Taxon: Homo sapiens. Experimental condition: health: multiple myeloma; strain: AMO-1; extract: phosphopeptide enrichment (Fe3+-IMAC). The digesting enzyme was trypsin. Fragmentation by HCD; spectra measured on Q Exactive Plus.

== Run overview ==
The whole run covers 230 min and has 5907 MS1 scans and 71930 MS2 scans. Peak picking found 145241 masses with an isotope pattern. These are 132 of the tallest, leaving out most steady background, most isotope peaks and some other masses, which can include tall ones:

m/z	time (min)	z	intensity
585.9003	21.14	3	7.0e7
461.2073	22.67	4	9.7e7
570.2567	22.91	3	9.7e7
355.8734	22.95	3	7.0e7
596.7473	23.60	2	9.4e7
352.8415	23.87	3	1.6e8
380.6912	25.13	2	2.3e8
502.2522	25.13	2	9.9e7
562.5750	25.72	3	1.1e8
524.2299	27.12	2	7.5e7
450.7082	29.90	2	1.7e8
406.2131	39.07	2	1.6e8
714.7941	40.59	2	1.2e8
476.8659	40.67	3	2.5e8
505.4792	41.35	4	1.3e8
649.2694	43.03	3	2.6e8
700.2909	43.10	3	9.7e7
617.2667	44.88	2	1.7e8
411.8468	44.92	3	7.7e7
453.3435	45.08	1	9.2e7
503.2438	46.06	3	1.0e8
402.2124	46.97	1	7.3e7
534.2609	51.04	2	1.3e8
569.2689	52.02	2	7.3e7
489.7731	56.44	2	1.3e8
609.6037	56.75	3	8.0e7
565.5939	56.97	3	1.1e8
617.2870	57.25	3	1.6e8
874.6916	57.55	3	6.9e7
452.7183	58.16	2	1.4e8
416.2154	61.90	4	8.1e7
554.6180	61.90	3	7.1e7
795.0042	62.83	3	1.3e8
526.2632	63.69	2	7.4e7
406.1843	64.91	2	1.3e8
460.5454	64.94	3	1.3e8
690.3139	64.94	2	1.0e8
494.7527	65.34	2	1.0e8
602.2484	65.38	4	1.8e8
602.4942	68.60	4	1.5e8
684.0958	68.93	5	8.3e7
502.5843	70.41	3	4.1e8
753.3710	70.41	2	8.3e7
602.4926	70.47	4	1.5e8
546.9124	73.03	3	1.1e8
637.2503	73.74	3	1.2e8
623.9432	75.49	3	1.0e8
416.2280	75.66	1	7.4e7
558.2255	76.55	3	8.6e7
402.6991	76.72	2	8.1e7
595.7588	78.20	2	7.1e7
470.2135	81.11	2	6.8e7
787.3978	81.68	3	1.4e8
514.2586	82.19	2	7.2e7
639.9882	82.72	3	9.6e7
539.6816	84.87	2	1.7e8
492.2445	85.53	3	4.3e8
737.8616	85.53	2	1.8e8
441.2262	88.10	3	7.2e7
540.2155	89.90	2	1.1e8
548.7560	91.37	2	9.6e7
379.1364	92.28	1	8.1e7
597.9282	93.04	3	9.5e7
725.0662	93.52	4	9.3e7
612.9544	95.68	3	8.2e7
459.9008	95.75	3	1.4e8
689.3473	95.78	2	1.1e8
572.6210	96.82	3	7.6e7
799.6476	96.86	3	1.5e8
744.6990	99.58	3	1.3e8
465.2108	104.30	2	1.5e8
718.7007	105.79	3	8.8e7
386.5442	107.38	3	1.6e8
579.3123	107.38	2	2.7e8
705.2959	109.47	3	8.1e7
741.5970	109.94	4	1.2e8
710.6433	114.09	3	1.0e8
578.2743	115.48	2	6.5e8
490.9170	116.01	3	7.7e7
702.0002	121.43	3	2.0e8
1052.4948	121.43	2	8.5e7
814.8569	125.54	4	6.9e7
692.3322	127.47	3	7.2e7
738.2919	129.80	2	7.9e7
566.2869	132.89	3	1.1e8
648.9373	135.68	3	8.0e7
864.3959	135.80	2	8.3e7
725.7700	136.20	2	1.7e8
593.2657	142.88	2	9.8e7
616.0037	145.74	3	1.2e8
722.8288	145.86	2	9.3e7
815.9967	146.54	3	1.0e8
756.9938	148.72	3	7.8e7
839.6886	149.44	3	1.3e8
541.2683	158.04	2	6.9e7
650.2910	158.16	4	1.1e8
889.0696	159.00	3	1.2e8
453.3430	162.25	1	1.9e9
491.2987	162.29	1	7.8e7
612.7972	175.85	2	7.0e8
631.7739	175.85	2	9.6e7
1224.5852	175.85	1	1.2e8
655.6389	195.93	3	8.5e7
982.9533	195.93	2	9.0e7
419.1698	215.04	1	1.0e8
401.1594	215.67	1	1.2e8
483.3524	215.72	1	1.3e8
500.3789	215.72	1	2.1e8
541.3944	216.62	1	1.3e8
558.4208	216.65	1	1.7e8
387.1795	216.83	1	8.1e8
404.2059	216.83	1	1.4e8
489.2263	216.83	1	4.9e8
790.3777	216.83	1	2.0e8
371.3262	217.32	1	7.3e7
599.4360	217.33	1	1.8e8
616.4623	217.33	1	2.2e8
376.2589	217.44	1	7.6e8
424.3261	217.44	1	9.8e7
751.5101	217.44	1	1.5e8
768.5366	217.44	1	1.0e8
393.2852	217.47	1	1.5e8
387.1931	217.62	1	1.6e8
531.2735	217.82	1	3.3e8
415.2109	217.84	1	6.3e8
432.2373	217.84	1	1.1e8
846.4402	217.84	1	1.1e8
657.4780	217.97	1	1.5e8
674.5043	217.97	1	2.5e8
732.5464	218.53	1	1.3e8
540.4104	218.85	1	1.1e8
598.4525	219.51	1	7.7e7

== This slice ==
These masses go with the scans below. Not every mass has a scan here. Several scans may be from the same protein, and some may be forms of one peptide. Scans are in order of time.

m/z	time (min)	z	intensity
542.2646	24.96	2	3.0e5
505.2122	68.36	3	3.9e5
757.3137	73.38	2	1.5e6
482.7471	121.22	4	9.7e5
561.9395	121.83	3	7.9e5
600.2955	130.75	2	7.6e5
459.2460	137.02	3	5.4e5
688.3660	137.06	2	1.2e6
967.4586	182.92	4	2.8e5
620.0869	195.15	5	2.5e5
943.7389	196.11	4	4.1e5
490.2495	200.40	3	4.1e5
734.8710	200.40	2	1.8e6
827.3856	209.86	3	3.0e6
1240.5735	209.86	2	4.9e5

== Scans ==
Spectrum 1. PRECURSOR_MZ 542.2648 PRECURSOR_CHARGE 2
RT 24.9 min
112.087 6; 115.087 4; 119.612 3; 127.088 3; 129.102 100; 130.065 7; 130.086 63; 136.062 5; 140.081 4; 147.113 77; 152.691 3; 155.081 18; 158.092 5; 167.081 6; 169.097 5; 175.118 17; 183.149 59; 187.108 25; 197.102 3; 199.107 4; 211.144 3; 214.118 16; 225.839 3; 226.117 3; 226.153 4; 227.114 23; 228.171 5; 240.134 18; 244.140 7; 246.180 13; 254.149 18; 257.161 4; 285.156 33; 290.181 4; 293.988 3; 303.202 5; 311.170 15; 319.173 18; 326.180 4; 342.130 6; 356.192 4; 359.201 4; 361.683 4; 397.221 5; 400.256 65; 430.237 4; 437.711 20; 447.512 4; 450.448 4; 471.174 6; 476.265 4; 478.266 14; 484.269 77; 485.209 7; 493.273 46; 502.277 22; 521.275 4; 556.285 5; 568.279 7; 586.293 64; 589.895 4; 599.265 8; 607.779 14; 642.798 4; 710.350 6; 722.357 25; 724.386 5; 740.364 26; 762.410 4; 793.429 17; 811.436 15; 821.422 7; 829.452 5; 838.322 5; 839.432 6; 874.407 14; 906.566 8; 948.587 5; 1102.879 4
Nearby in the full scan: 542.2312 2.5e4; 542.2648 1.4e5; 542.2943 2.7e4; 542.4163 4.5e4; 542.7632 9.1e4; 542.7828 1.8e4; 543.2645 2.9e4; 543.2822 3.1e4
Best match: SRVSSS(+79.97)PGVK
Confidence: favoured
Not ruled out: SRVSS(+79.97)SPGVK - outside chance
Source protein: ETS-related transcription factor Elf-1 (ELF1, P32519)
Matched peaks (top candidate): 147.11 -> y(1), 246.18 -> y(2), 303.20 -> y(3), 400.26 -> y(4), 244.14 -> b(2), 430.24 -> b(4), 129.10 -> y(1)-H2O, 130.09 -> y(1)-NH3, 228.17 -> y(2)-H2O, 227.11 -> b(2)-NH3, 326.18 -> b(3)-NH3, 586.29 -> b(6)-H3PO4, 740.36 -> b(8)-H3PO4, 839.43 -> b(9)-H3PO4, 493.27 -> p-H3PO4 2+, 254.15 -> internal PGV, 112.09 -> Imm-R-NH3

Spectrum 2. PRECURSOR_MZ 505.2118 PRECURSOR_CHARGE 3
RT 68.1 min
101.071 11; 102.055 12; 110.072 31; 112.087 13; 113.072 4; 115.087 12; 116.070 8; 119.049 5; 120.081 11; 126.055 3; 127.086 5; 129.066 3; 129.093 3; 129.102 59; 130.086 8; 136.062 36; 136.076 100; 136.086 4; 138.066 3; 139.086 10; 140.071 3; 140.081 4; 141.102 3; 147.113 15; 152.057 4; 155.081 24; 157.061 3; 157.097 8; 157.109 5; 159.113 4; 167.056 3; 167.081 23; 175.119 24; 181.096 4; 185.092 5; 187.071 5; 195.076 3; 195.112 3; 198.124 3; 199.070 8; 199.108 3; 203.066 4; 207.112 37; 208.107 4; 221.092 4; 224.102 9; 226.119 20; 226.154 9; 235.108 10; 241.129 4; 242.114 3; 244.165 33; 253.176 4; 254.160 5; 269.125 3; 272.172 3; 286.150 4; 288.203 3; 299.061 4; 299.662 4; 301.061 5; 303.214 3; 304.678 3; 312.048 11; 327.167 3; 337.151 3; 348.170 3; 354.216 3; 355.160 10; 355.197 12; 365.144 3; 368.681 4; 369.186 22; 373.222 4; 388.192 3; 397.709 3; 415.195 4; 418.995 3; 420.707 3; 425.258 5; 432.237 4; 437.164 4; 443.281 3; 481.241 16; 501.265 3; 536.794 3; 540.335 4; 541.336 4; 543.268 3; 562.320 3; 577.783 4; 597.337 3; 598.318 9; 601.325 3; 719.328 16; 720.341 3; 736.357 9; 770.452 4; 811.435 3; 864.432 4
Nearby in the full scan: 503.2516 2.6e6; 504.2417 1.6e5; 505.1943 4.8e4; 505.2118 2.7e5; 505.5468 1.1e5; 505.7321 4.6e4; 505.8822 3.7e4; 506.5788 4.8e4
Best match: YADSPGASS(+79.97)PEQPK
Confidence: uncertain
Not ruled out: YADSPGAS(+79.97)SPEQPK - outside chance
Source protein: ETS-related transcription factor Elf-1 (ELF1, P32519)
Matched peaks (top candidate): 147.11 -> y(1), 244.17 -> y(2), 501.27 -> y(4), 598.32 -> y(5), 299.66 -> y(5) 2+, 235.11 -> b(2), 437.16 -> b(4), 129.10 -> y(1)-H2O, 130.09 -> y(1)-NH3, 226.15 -> y(2)-H2O, 355.20 -> y(3)-NH3, 207.11 -> a(2), 224.10 -> internal SPG-H2O, 226.12 -> internal PGA, 242.11 -> internal SPG, 337.15 -> internal PEQ-H2O, 355.16 -> internal PEQ, 101.07 -> Imm-Q, 102.06 -> Imm-E, 136.08 -> Imm-Y

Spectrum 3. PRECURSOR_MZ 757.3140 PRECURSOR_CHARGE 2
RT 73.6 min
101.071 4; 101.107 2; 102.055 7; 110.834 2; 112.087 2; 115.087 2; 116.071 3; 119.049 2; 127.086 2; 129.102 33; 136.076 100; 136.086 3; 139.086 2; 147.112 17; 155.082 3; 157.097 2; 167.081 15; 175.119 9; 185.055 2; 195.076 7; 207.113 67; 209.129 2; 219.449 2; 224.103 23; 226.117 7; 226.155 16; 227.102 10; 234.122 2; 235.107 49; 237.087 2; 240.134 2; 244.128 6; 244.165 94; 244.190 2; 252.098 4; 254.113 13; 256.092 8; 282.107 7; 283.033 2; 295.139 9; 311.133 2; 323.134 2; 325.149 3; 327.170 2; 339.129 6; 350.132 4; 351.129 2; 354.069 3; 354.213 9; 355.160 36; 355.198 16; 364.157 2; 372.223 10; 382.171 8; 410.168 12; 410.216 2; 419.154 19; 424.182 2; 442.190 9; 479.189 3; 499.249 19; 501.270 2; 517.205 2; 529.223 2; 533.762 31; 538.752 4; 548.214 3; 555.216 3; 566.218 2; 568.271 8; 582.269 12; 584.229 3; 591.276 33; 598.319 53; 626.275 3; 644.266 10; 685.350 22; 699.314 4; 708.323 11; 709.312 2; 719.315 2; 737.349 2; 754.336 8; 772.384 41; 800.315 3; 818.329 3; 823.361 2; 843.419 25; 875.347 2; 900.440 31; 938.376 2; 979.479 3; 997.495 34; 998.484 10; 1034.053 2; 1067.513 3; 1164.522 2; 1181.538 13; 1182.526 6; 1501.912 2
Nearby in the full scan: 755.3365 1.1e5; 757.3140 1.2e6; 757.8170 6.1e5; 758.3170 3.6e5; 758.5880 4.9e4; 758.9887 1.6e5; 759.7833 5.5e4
Best match: YADS(+79.97)PGASSPEQPK
Confidence: secure
Not ruled out: -
Source protein: ETS-related transcription factor Elf-1 (ELF1, P32519)
Matched peaks: 147.11 -> y(1), 244.17 -> y(2), 372.22 -> y(3), 501.27 -> y(4), 598.32 -> y(5), 685.35 -> y(6), 772.38 -> y(7), 843.42 -> y(8), 900.44 -> y(9), 997.50 -> y(10), 499.25 -> y(10) 2+, 235.11 -> b(2), 350.13 -> b(3), 129.10 -> y(1)-H2O, 226.16 -> y(2)-H2O, 354.21 -> y(3)-H2O, 355.20 -> y(3)-NH3, 979.48 -> y(10)-H2O, 533.76 -> y(11)-H3PO4 2+, 1181.54 -> y(12)-H3PO4, 591.28 -> y(12)-H3PO4 2+, 419.15 -> b(4)-H3PO4, 644.27 -> b(7)-H3PO4, 818.33 -> b(9)-H3PO4, 207.11 -> a(2), 708.32 -> p-H3PO4 2+, 127.09 -> internal PG-CO, 155.08 -> internal PG, 226.12 -> internal QP, 227.10 -> internal PE, 283.03 -> internal DS(+79.97), 354.07 -> internal ADS(+79.97), 355.16 -> internal PEQ, 442.19 -> internal SPEQ, 101.07 -> Imm-Q, 101.11 -> Imm-K, 102.06 -> Imm-E, 136.08 -> Imm-Y

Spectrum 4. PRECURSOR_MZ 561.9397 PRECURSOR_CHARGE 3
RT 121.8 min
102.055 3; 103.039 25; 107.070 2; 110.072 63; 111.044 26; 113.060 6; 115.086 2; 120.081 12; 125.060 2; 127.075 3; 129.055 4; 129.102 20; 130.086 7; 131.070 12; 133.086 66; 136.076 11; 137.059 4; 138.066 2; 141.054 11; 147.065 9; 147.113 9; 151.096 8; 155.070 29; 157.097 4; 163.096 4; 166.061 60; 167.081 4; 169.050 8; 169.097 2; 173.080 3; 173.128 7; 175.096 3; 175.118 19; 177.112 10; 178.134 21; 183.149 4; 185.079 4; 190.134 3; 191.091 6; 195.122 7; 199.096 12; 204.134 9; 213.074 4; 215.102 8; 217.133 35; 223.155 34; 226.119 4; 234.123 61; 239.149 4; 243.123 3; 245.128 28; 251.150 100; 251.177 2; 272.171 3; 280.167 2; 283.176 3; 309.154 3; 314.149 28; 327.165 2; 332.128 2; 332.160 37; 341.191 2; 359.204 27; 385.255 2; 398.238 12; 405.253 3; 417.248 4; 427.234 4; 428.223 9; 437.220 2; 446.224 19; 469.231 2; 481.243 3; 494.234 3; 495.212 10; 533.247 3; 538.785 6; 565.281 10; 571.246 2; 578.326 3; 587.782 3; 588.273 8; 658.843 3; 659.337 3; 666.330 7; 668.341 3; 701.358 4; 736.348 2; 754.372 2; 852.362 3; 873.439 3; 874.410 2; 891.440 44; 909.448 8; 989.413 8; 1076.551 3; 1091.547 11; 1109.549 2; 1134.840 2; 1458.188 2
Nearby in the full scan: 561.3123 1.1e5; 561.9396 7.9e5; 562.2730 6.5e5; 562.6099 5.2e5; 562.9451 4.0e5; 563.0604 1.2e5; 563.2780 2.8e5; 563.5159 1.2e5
Best match: LHPFSLPQTHS(+79.97)PSR
Confidence: probable
Not ruled out: -
Source protein: Cyclic AMP-responsive element-binding protein 3-like protein 2 (CREB3L2, Q70SY1)
Matched peaks: 175.12 -> y(1), 359.20 -> y(3), 332.13 -> y(5) 2+, 989.41 -> y(8), 495.21 -> y(8) 2+, 251.15 -> b(2), 245.13 -> y(2)-NH3, 341.19 -> y(3)-H2O, 428.22 -> y(4)-H3PO4, 565.28 -> y(5)-H3PO4, 666.33 -> y(6)-H3PO4, 891.44 -> y(8)-H3PO4, 446.22 -> y(8)-H3PO4 2+, 1091.55 -> y(10)-H3PO4, 668.34 -> y(12)-H3PO4 2+, 223.16 -> a(2), 309.15 -> internal PQT-H2O, 314.15 -> internal PFS-H2O, 327.17 -> internal PQT, 332.16 -> internal PFS, 110.07 -> Imm-H, 120.08 -> Imm-F

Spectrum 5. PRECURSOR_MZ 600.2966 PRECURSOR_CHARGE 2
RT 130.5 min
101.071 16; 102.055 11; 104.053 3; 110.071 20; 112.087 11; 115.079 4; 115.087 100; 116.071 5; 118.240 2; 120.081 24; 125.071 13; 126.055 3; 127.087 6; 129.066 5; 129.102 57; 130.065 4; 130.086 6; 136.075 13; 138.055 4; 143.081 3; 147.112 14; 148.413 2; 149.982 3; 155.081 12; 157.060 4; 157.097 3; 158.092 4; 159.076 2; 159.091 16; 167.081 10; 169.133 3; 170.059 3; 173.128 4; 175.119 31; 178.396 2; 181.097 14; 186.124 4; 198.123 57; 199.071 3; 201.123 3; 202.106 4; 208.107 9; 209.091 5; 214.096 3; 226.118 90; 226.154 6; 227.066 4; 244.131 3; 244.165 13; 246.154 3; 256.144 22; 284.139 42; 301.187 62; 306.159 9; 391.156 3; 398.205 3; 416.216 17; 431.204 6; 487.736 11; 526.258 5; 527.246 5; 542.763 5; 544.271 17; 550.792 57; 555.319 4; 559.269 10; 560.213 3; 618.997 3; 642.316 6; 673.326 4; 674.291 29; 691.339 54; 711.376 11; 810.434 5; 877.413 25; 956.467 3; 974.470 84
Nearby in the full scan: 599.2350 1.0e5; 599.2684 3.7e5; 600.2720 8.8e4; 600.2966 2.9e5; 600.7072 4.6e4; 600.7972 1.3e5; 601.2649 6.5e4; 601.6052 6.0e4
Best match: PQPWFQDGPK
Confidence: secure
Not ruled out: -
Source protein: LIM domain-containing protein 1 (LIMD1, Q9UGP4)
Matched peaks: 147.11 -> y(1), 244.17 -> y(2), 301.19 -> y(3), 416.22 -> y(4), 544.27 -> y(5), 691.34 -> y(6), 877.41 -> y(7), 974.47 -> y(8), 487.74 -> y(8) 2+, 226.12 -> b(2), 129.10 -> y(1)-H2O, 130.09 -> y(1)-NH3, 226.15 -> y(2)-H2O, 398.21 -> y(4)-H2O, 526.26 -> y(5)-H2O, 527.25 -> y(5)-NH3, 673.33 -> y(6)-H2O, 956.47 -> y(8)-H2O, 542.76 -> y(9)-H2O 2+, 208.11 -> b(2)-H2O, 209.09 -> b(2)-NH3, 198.12 -> a(2), 127.09 -> internal GP-CO, 155.08 -> internal GP, 256.14 -> internal PW-CO, 284.14 -> internal PW, 431.20 -> internal PWF, 559.27 -> internal QPWF, 674.29 -> internal PWFQD, 101.07 -> Imm-Q, 120.08 -> Imm-F, 159.09 -> Imm-W

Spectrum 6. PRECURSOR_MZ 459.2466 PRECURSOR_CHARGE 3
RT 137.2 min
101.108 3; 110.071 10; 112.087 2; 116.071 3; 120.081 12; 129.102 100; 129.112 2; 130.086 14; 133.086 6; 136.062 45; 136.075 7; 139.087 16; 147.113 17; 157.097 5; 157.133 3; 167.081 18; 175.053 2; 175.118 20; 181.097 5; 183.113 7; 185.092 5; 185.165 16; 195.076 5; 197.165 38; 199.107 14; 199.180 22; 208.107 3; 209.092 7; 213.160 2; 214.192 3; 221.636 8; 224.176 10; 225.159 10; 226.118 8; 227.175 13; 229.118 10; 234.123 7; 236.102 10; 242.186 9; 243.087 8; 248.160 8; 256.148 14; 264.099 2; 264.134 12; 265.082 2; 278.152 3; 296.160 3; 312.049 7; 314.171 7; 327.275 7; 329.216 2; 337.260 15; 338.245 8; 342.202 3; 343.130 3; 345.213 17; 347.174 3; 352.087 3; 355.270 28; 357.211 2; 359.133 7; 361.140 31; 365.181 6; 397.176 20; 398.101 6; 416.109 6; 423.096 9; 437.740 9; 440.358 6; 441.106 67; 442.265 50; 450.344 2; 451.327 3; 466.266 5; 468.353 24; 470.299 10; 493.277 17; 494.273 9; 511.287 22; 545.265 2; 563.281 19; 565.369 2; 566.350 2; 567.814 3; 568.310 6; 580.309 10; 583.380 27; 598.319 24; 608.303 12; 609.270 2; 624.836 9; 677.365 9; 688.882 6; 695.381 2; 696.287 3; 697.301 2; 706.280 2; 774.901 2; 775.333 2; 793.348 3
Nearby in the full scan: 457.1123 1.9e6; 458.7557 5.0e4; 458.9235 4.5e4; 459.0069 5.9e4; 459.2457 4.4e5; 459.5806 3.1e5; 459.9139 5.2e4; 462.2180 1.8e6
Best match: KLLLDPSS(+79.97)PPTK
Confidence: secure
Not ruled out: -
Source protein: Ragulator complex protein LAMTOR1 (LAMTOR1, Q6IAA8)
Matched peaks: 147.11 -> y(1), 248.16 -> y(2), 345.21 -> y(3), 442.27 -> y(4), 221.64 -> y(4) 2+, 793.35 -> y(7), 397.18 -> y(7) 2+, 242.19 -> b(2), 355.27 -> b(3), 468.35 -> b(4), 583.38 -> b(5), 129.10 -> y(1)-H2O, 130.09 -> y(1)-NH3, 116.07 -> y(2)-NH3 2+, 511.29 -> y(5)-H3PO4, 256.15 -> y(5)-H3PO4 2+, 598.32 -> y(6)-H3PO4, 775.33 -> y(7)-H2O, 224.18 -> b(2)-H2O, 225.16 -> b(2)-NH3, 337.26 -> b(3)-H2O, 338.25 -> b(3)-NH3, 450.34 -> b(4)-H2O, 451.33 -> b(4)-NH3, 565.37 -> b(5)-H2O, 566.35 -> b(5)-NH3, 101.11 -> a(1), 214.19 -> a(2), 327.28 -> a(3), 440.36 -> a(4), 278.15 -> internal PPT-H2O, 296.16 -> internal PPT, 342.20 -> internal LLD, 352.09 -> internal PSS(+79.97)

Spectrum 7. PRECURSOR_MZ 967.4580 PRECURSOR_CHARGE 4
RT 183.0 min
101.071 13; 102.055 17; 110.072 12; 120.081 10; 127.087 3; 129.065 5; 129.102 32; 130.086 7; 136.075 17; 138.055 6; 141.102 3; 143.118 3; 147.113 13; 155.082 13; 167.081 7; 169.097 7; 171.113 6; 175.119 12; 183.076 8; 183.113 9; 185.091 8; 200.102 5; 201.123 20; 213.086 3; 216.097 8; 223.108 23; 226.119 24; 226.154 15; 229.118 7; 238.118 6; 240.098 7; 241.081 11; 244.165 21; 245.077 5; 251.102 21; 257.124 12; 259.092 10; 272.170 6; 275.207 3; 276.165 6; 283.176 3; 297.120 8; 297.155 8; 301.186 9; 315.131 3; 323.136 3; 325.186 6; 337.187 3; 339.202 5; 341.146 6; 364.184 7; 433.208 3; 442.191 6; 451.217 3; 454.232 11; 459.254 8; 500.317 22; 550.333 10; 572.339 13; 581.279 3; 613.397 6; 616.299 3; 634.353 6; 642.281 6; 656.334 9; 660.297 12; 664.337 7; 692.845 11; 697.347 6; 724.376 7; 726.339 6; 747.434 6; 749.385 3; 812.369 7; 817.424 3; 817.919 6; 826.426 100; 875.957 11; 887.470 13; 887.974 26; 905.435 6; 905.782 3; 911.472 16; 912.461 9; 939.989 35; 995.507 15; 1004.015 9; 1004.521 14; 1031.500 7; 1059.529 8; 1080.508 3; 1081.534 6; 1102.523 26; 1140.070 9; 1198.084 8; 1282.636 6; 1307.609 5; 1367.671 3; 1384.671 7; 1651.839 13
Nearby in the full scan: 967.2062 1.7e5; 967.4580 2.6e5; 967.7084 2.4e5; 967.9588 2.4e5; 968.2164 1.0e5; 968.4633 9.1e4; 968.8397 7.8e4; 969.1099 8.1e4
Best match: SYLSSSAPSSS(+79.97)PAGLDGSQQGAVPGLGPKPGC(+57.02)TDLGTGPK at M+1
Confidence: uncertain
Not ruled out: SYLSSS(+79.97)APSSSPAGLDGSQQGAVPGLGPKPGC(+57.02)TDLGTGPK at M+1 - outside chance; SYLSSSAPS(+79.97)SSPAGLDGSQQGAVPGLGPKPGC(+57.02)TDLGTGPK at M+1 - outside chance; SYLSS(+79.97)SAPSSSPAGLDGSQQGAVPGLGPKPGC(+57.02)TDLGTGPK at M+1 - outside chance
Source protein: LIM domain-containing protein 1 (LIMD1, Q9UGP4), if the peptide is right
Matched peaks (top candidate): 147.11 -> y(1), 244.17 -> y(2), 301.19 -> y(3), 459.25 -> y(5), 572.34 -> y(6), 1102.52 -> y(11), 664.34 -> y(13) 2+, 1384.67 -> y(14), 692.85 -> y(14) 2+, 749.39 -> y(15) 2+, 1651.84 -> y(17), 826.43 -> y(17) 2+, 875.96 -> y(18) 2+, 911.47 -> y(19) 2+, 939.99 -> y(20) 2+, 1004.02 -> y(21) 2+, 1140.07 -> y(24) 2+, 1282.64 -> y(27) 2+, 251.10 -> b(2), 364.18 -> b(3), 451.22 -> b(4), 129.10 -> y(1)-H2O, 130.09 -> y(1)-NH3, 226.15 -> y(2)-H2O, 283.18 -> y(3)-H2O, 1367.67 -> y(14)-NH3, 817.42 -> y(17)-H2O 2+, 817.92 -> y(17)-NH3 2+, 995.51 -> y(21)-NH3 2+, 1059.53 -> y(22)-NH3 2+, 433.21 -> b(4)-H2O, 223.11 -> a(2), 127.09 -> internal PG-CO, 129.07 -> internal AG, 141.10 -> internal AP-CO, 143.12 -> internal GL-CO, 155.08 -> internal PG, 167.08 -> internal PS-H2O, 169.10 -> internal AP, 171.11 -> internal GL, 183.11 -> internal LS-H2O, 185.09 -> internal PS, 201.12 -> internal LS, 216.10 -> internal SQ, 226.12 -> internal PAG, 229.12 -> internal LD, 257.12 -> internal QQ, 325.19 -> internal GAVP, 339.20 -> internal PAGL, 550.33 -> internal PGLGPK, 101.07 -> Imm-Q, 136.08 -> Imm-Y, 1004.52 -> y(21) 2+ 13C

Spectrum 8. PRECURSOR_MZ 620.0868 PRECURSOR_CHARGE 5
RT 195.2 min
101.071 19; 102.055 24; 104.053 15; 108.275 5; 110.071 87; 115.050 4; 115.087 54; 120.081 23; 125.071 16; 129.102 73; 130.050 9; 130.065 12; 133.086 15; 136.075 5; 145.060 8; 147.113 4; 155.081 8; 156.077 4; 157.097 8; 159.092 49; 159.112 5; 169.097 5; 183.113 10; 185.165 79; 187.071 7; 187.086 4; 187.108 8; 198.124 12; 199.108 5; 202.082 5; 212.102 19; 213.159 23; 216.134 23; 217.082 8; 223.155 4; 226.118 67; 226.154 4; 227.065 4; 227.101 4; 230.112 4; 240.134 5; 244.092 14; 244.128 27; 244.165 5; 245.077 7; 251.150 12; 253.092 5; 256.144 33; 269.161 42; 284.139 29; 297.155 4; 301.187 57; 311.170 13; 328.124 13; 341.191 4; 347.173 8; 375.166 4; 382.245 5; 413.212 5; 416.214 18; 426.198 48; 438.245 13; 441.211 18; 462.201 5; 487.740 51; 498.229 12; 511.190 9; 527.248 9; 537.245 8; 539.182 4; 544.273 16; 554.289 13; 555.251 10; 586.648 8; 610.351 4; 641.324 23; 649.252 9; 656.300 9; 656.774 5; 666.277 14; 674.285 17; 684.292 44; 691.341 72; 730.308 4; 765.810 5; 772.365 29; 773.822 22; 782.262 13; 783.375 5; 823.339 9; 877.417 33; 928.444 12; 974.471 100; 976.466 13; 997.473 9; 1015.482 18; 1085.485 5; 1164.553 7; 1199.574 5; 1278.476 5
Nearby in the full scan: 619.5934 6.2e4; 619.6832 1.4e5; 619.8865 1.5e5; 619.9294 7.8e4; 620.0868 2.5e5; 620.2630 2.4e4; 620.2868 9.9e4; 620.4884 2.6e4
Best match: SNS(+79.97)GLGGEVSGVMSKPNVDPQPWFQDGPK at M+2
Confidence: favoured
Not ruled out: S(+79.97)NSGLGGEVSGVMSKPNVDPQPWFQDGPK at M+2 - outside chance
Source protein: LIM domain-containing protein 1 (LIMD1, Q9UGP4)
Matched peaks (top candidate): 147.11 -> y(1), 244.17 -> y(2), 301.19 -> y(3), 416.21 -> y(4), 544.27 -> y(5), 691.34 -> y(6), 877.42 -> y(7), 974.47 -> y(8), 487.74 -> y(8) 2+, 1199.57 -> y(10), 202.08 -> b(2), 539.18 -> b(5), 782.26 -> b(8), 129.10 -> y(1)-H2O, 226.15 -> y(2)-H2O, 527.25 -> y(5)-NH3, 1085.49 -> y(9)-NH3, 328.12 -> b(4)-H3PO4, 441.21 -> b(5)-H3PO4, 498.23 -> b(6)-H3PO4, 555.25 -> b(7)-H3PO4, 684.29 -> b(8)-H3PO4, 783.38 -> b(9)-H3PO4, 511.19 -> a(5), 226.12 -> internal VSG-H2O, 244.09 -> internal GGE, 244.13 -> internal VSG, 311.17 -> internal PNV, 347.17 -> internal MSK, 375.17 -> internal SGVM, 426.20 -> internal PNVD, 101.07 -> Imm-Q, 102.06 -> Imm-E, 104.05 -> Imm-M, 120.08 -> Imm-F, 159.09 -> Imm-W

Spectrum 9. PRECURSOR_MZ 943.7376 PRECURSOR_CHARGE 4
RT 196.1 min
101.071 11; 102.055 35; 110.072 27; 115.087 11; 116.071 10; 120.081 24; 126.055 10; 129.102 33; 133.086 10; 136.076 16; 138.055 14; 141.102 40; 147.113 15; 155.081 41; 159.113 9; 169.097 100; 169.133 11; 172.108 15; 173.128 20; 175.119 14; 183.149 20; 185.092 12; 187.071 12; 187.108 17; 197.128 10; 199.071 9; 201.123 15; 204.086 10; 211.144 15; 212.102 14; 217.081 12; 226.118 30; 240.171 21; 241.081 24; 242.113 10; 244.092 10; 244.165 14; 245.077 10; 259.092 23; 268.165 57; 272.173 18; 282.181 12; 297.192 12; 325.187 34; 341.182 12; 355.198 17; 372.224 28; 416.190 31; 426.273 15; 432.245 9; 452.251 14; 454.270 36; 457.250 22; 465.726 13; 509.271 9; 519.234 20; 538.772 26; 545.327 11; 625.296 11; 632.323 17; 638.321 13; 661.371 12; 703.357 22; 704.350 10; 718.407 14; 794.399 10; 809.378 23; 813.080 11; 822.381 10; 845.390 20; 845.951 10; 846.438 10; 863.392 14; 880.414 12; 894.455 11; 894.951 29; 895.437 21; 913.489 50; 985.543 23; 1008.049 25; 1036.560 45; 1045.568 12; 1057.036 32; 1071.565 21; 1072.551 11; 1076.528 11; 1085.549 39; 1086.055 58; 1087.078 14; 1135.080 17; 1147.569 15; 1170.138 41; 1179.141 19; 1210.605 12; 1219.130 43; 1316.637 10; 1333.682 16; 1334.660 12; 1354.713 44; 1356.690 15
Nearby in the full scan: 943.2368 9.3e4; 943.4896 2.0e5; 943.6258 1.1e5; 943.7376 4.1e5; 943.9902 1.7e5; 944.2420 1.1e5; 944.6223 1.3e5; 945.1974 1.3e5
Best match: VSPGLPSPNLENGAPAVGPVQPRT(+79.97)PSVSAPLALSC(+57.02)PR at M+2
Confidence: favoured
Not ruled out: VSPGLPSPNLEN(+0.98)GAPAVGPVQPRT(+79.97)PSVSAPLALSC(+57.02)PR at M+1 - outside chance
Source protein: LIM domain-containing protein 1 (LIMD1, Q9UGP4)
Matched peaks (top candidate): 175.12 -> y(1), 272.17 -> y(2), 519.23 -> y(4), 632.32 -> y(5), 703.36 -> y(6), 913.49 -> y(8), 457.25 -> y(8) 2+, 1071.57 -> y(10), 1354.71 -> y(13), 894.95 -> y(16) 2+, 1057.04 -> y(19) 2+, 1085.55 -> y(20) 2+, 1135.08 -> y(21) 2+, 1219.13 -> y(23) 2+, 813.08 -> y(23) 3+, 187.11 -> b(2), 341.18 -> b(4), 454.27 -> b(5), 1333.68 -> b(14), 845.95 -> y(16)-H3PO4 2+, 1008.05 -> y(19)-H3PO4 2+, 1036.56 -> y(20)-H3PO4 2+, 1076.53 -> y(20)-H2O 2+, 1170.14 -> y(23)-H3PO4 2+, 1210.61 -> y(23)-NH3 2+, 169.10 -> b(2)-H2O, 1316.64 -> b(14)-NH3, 159.11 -> a(2), 426.27 -> a(5), 226.12 -> internal GAP, 242.11 -> internal SPG, 268.17 -> internal PGL, 282.18 -> internal APL, 325.19 -> internal PNL, 355.20 -> internal SPGL, 452.25 -> internal PGLPS, 509.27 -> internal PSPNL, 625.30 -> internal PNLENG, 101.07 -> Imm-Q, 102.06 -> Imm-E, 1086.06 -> y(20) 2+ 13C

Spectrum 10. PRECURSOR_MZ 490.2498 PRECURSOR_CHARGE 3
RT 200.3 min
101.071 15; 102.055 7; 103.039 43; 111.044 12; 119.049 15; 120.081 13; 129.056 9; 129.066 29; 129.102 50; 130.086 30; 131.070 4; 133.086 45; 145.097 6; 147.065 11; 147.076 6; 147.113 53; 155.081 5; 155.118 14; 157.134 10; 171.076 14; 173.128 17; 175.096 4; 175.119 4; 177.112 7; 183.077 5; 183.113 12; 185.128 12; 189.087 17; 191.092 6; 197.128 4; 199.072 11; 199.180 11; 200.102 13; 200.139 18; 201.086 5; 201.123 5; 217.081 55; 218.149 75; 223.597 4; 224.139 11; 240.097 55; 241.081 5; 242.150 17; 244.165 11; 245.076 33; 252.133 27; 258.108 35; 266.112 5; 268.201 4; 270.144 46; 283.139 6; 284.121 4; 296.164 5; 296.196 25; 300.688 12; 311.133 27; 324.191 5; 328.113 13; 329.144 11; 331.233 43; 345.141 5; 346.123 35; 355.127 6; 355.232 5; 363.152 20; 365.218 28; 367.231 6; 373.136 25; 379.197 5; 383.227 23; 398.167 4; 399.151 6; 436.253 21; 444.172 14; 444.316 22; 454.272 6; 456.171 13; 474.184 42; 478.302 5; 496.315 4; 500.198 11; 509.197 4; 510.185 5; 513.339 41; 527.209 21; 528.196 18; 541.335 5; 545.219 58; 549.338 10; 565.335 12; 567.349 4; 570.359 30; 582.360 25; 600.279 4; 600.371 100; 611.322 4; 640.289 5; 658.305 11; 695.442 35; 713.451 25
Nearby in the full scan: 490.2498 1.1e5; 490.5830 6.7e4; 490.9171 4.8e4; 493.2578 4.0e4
Best match: TDEQALLSS(+79.97)ILAK
Confidence: probable
Not ruled out: TDEQALLS(+79.97)SILAK - outside chance
Source protein: Ragulator complex protein LAMTOR1 (LAMTOR1, Q6IAA8)
Matched peaks (top candidate): 147.11 -> y(1), 218.15 -> y(2), 331.23 -> y(3), 444.32 -> y(4), 611.32 -> y(5), 217.08 -> b(2), 346.12 -> b(3), 474.18 -> b(4), 545.22 -> b(5), 658.31 -> b(6), 129.10 -> y(1)-H2O, 130.09 -> y(1)-NH3, 200.14 -> y(2)-H2O, 201.12 -> y(2)-NH3, 513.34 -> y(5)-H3PO4, 600.37 -> y(6)-H3PO4, 300.69 -> y(6)-H3PO4 2+, 713.45 -> y(7)-H3PO4, 199.07 -> b(2)-H2O, 328.11 -> b(3)-H2O, 456.17 -> b(4)-H2O, 527.21 -> b(5)-H2O, 528.20 -> b(5)-NH3, 640.29 -> b(6)-H2O, 189.09 -> a(2), 311.13 -> internal EQA-H2O, 329.14 -> internal EQA, 355.13 -> internal DEQ-H2O, 373.14 -> internal DEQ, 444.17 -> internal DEQA, 101.07 -> Imm-Q, 102.06 -> Imm-E

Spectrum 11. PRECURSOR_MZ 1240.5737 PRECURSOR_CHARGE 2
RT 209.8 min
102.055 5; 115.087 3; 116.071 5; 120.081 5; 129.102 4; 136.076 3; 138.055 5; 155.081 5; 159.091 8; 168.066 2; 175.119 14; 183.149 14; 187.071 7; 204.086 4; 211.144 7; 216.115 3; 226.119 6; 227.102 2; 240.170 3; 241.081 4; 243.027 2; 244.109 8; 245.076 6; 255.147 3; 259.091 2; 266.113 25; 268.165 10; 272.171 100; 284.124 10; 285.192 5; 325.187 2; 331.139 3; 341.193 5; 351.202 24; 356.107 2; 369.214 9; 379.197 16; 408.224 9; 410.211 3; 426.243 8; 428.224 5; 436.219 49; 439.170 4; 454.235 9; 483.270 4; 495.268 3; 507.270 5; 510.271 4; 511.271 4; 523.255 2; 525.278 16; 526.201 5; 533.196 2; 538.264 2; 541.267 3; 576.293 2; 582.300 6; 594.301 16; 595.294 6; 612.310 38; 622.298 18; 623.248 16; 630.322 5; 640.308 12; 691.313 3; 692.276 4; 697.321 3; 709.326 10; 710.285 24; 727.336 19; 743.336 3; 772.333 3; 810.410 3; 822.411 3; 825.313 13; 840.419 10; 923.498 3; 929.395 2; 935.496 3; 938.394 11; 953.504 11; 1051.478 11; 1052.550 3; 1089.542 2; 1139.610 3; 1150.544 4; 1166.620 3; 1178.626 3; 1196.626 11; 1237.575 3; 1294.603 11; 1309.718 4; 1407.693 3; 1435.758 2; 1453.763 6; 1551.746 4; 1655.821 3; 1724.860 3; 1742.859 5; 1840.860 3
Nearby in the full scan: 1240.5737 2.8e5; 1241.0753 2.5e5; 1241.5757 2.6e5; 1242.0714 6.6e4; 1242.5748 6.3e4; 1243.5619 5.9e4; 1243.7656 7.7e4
Best match: EGPLGWSSDGSLGSVLLDSPSS(+79.97)PR
Confidence: secure
Not ruled out: -
Source protein: LIM domain-containing protein 1 (LIMD1, Q9UGP4)
Matched peaks: 175.12 -> y(1), 272.17 -> y(2), 439.17 -> y(3), 526.20 -> y(4), 623.25 -> y(5), 710.29 -> y(6), 825.31 -> y(7), 938.39 -> y(8), 1051.48 -> y(9), 1150.54 -> y(10), 1237.58 -> y(11), 1294.60 -> y(12), 1407.69 -> y(13), 1551.75 -> y(15), 187.07 -> b(2), 284.12 -> b(3), 454.24 -> b(5), 640.31 -> b(6), 727.34 -> b(7), 929.40 -> b(9), 1655.82 -> b(17), 255.15 -> y(2)-NH3, 341.19 -> y(3)-H3PO4, 428.22 -> y(4)-H3PO4, 525.28 -> y(5)-H3PO4, 612.31 -> y(6)-H3PO4, 692.28 -> y(6)-H2O, 840.42 -> y(8)-H3PO4, 953.50 -> y(9)-H3PO4, 1139.61 -> y(11)-H3PO4, 1196.63 -> y(12)-H3PO4, 1309.72 -> y(13)-H3PO4, 1453.76 -> y(15)-H3PO4, 1742.86 -> y(18)-H3PO4, 266.11 -> b(3)-H2O, 379.20 -> b(4)-H2O, 436.22 -> b(5)-H2O, 622.30 -> b(6)-H2O, 709.33 -> b(7)-H2O, 102.06 -> a(1), 155.08 -> internal GP, 183.15 -> internal PL-CO, 211.14 -> internal PL, 216.12 -> internal GW-CO, 244.11 -> internal GW, 268.17 -> internal GPL, 325.19 -> internal GPLG, 331.14 -> internal GWS, 159.09 -> Imm-W

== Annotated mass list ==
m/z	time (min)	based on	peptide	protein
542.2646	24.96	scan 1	SRVSSS(+79.97)PGVK (site uncertain)	ELF1
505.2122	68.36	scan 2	YADSPGASS(+79.97)PEQPK (site uncertain)	ELF1
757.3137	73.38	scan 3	YADS(+79.97)PGASSPEQPK	ELF1
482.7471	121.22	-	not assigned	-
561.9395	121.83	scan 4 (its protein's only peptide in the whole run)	LHPFSLPQTHS(+79.97)PSR	CREB3L2 (rests on one peptide)
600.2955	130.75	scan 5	PQPWFQDGPK	LIMD1
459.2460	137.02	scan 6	KLLLDPSS(+79.97)PPTK	LAMTOR1
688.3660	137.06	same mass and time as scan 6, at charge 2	KLLLDPSS(+79.97)PPTK	LAMTOR1
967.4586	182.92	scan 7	SYLSSSAPSSS(+79.97)PAGLDGSQQGAVPGLGPKPGC(+57.02)TDLGTGPK at M+1 (only a guess)	LIMD1, if the peptide is right
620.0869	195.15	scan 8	SNS(+79.97)GLGGEVSGVMSKPNVDPQPWFQDGPK at M+2 (site uncertain)	LIMD1
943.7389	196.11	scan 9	VSPGLPSPNLENGAPAVGPVQPRT(+79.97)PSVSAPLALSC(+57.02)PR at M+2 (uncertain)	LIMD1
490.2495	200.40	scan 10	TDEQALLSS(+79.97)ILAK (site uncertain)	LAMTOR1
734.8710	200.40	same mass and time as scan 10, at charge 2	TDEQALLSS(+79.97)ILAK (site uncertain)	LAMTOR1
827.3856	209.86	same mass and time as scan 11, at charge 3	EGPLGWSSDGSLGSVLLDSPSS(+79.97)PR	LIMD1
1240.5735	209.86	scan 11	EGPLGWSSDGSLGSVLLDSPSS(+79.97)PR	LIMD1

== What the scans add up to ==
- Scans 1, 2 and 3: 2 peptides of ETS-related transcription factor Elf-1 (ELF1, P32519). These scans cover residues 160-173 and 329-338 of its 619 residues.
- Scans 5, 8, 9 and 11: 4 peptides of LIM domain-containing protein 1 (LIMD1, Q9UGP4). These scans cover residues 271-307, 314-342 and 403-426 of its 676 residues. Scan 7 may belong here too.
- Scans 6 and 10: 2 peptides of Ragulator complex protein LAMTOR1 (LAMTOR1, Q6IAA8). These scans cover residues 20-31 and 48-60 of its 161 residues.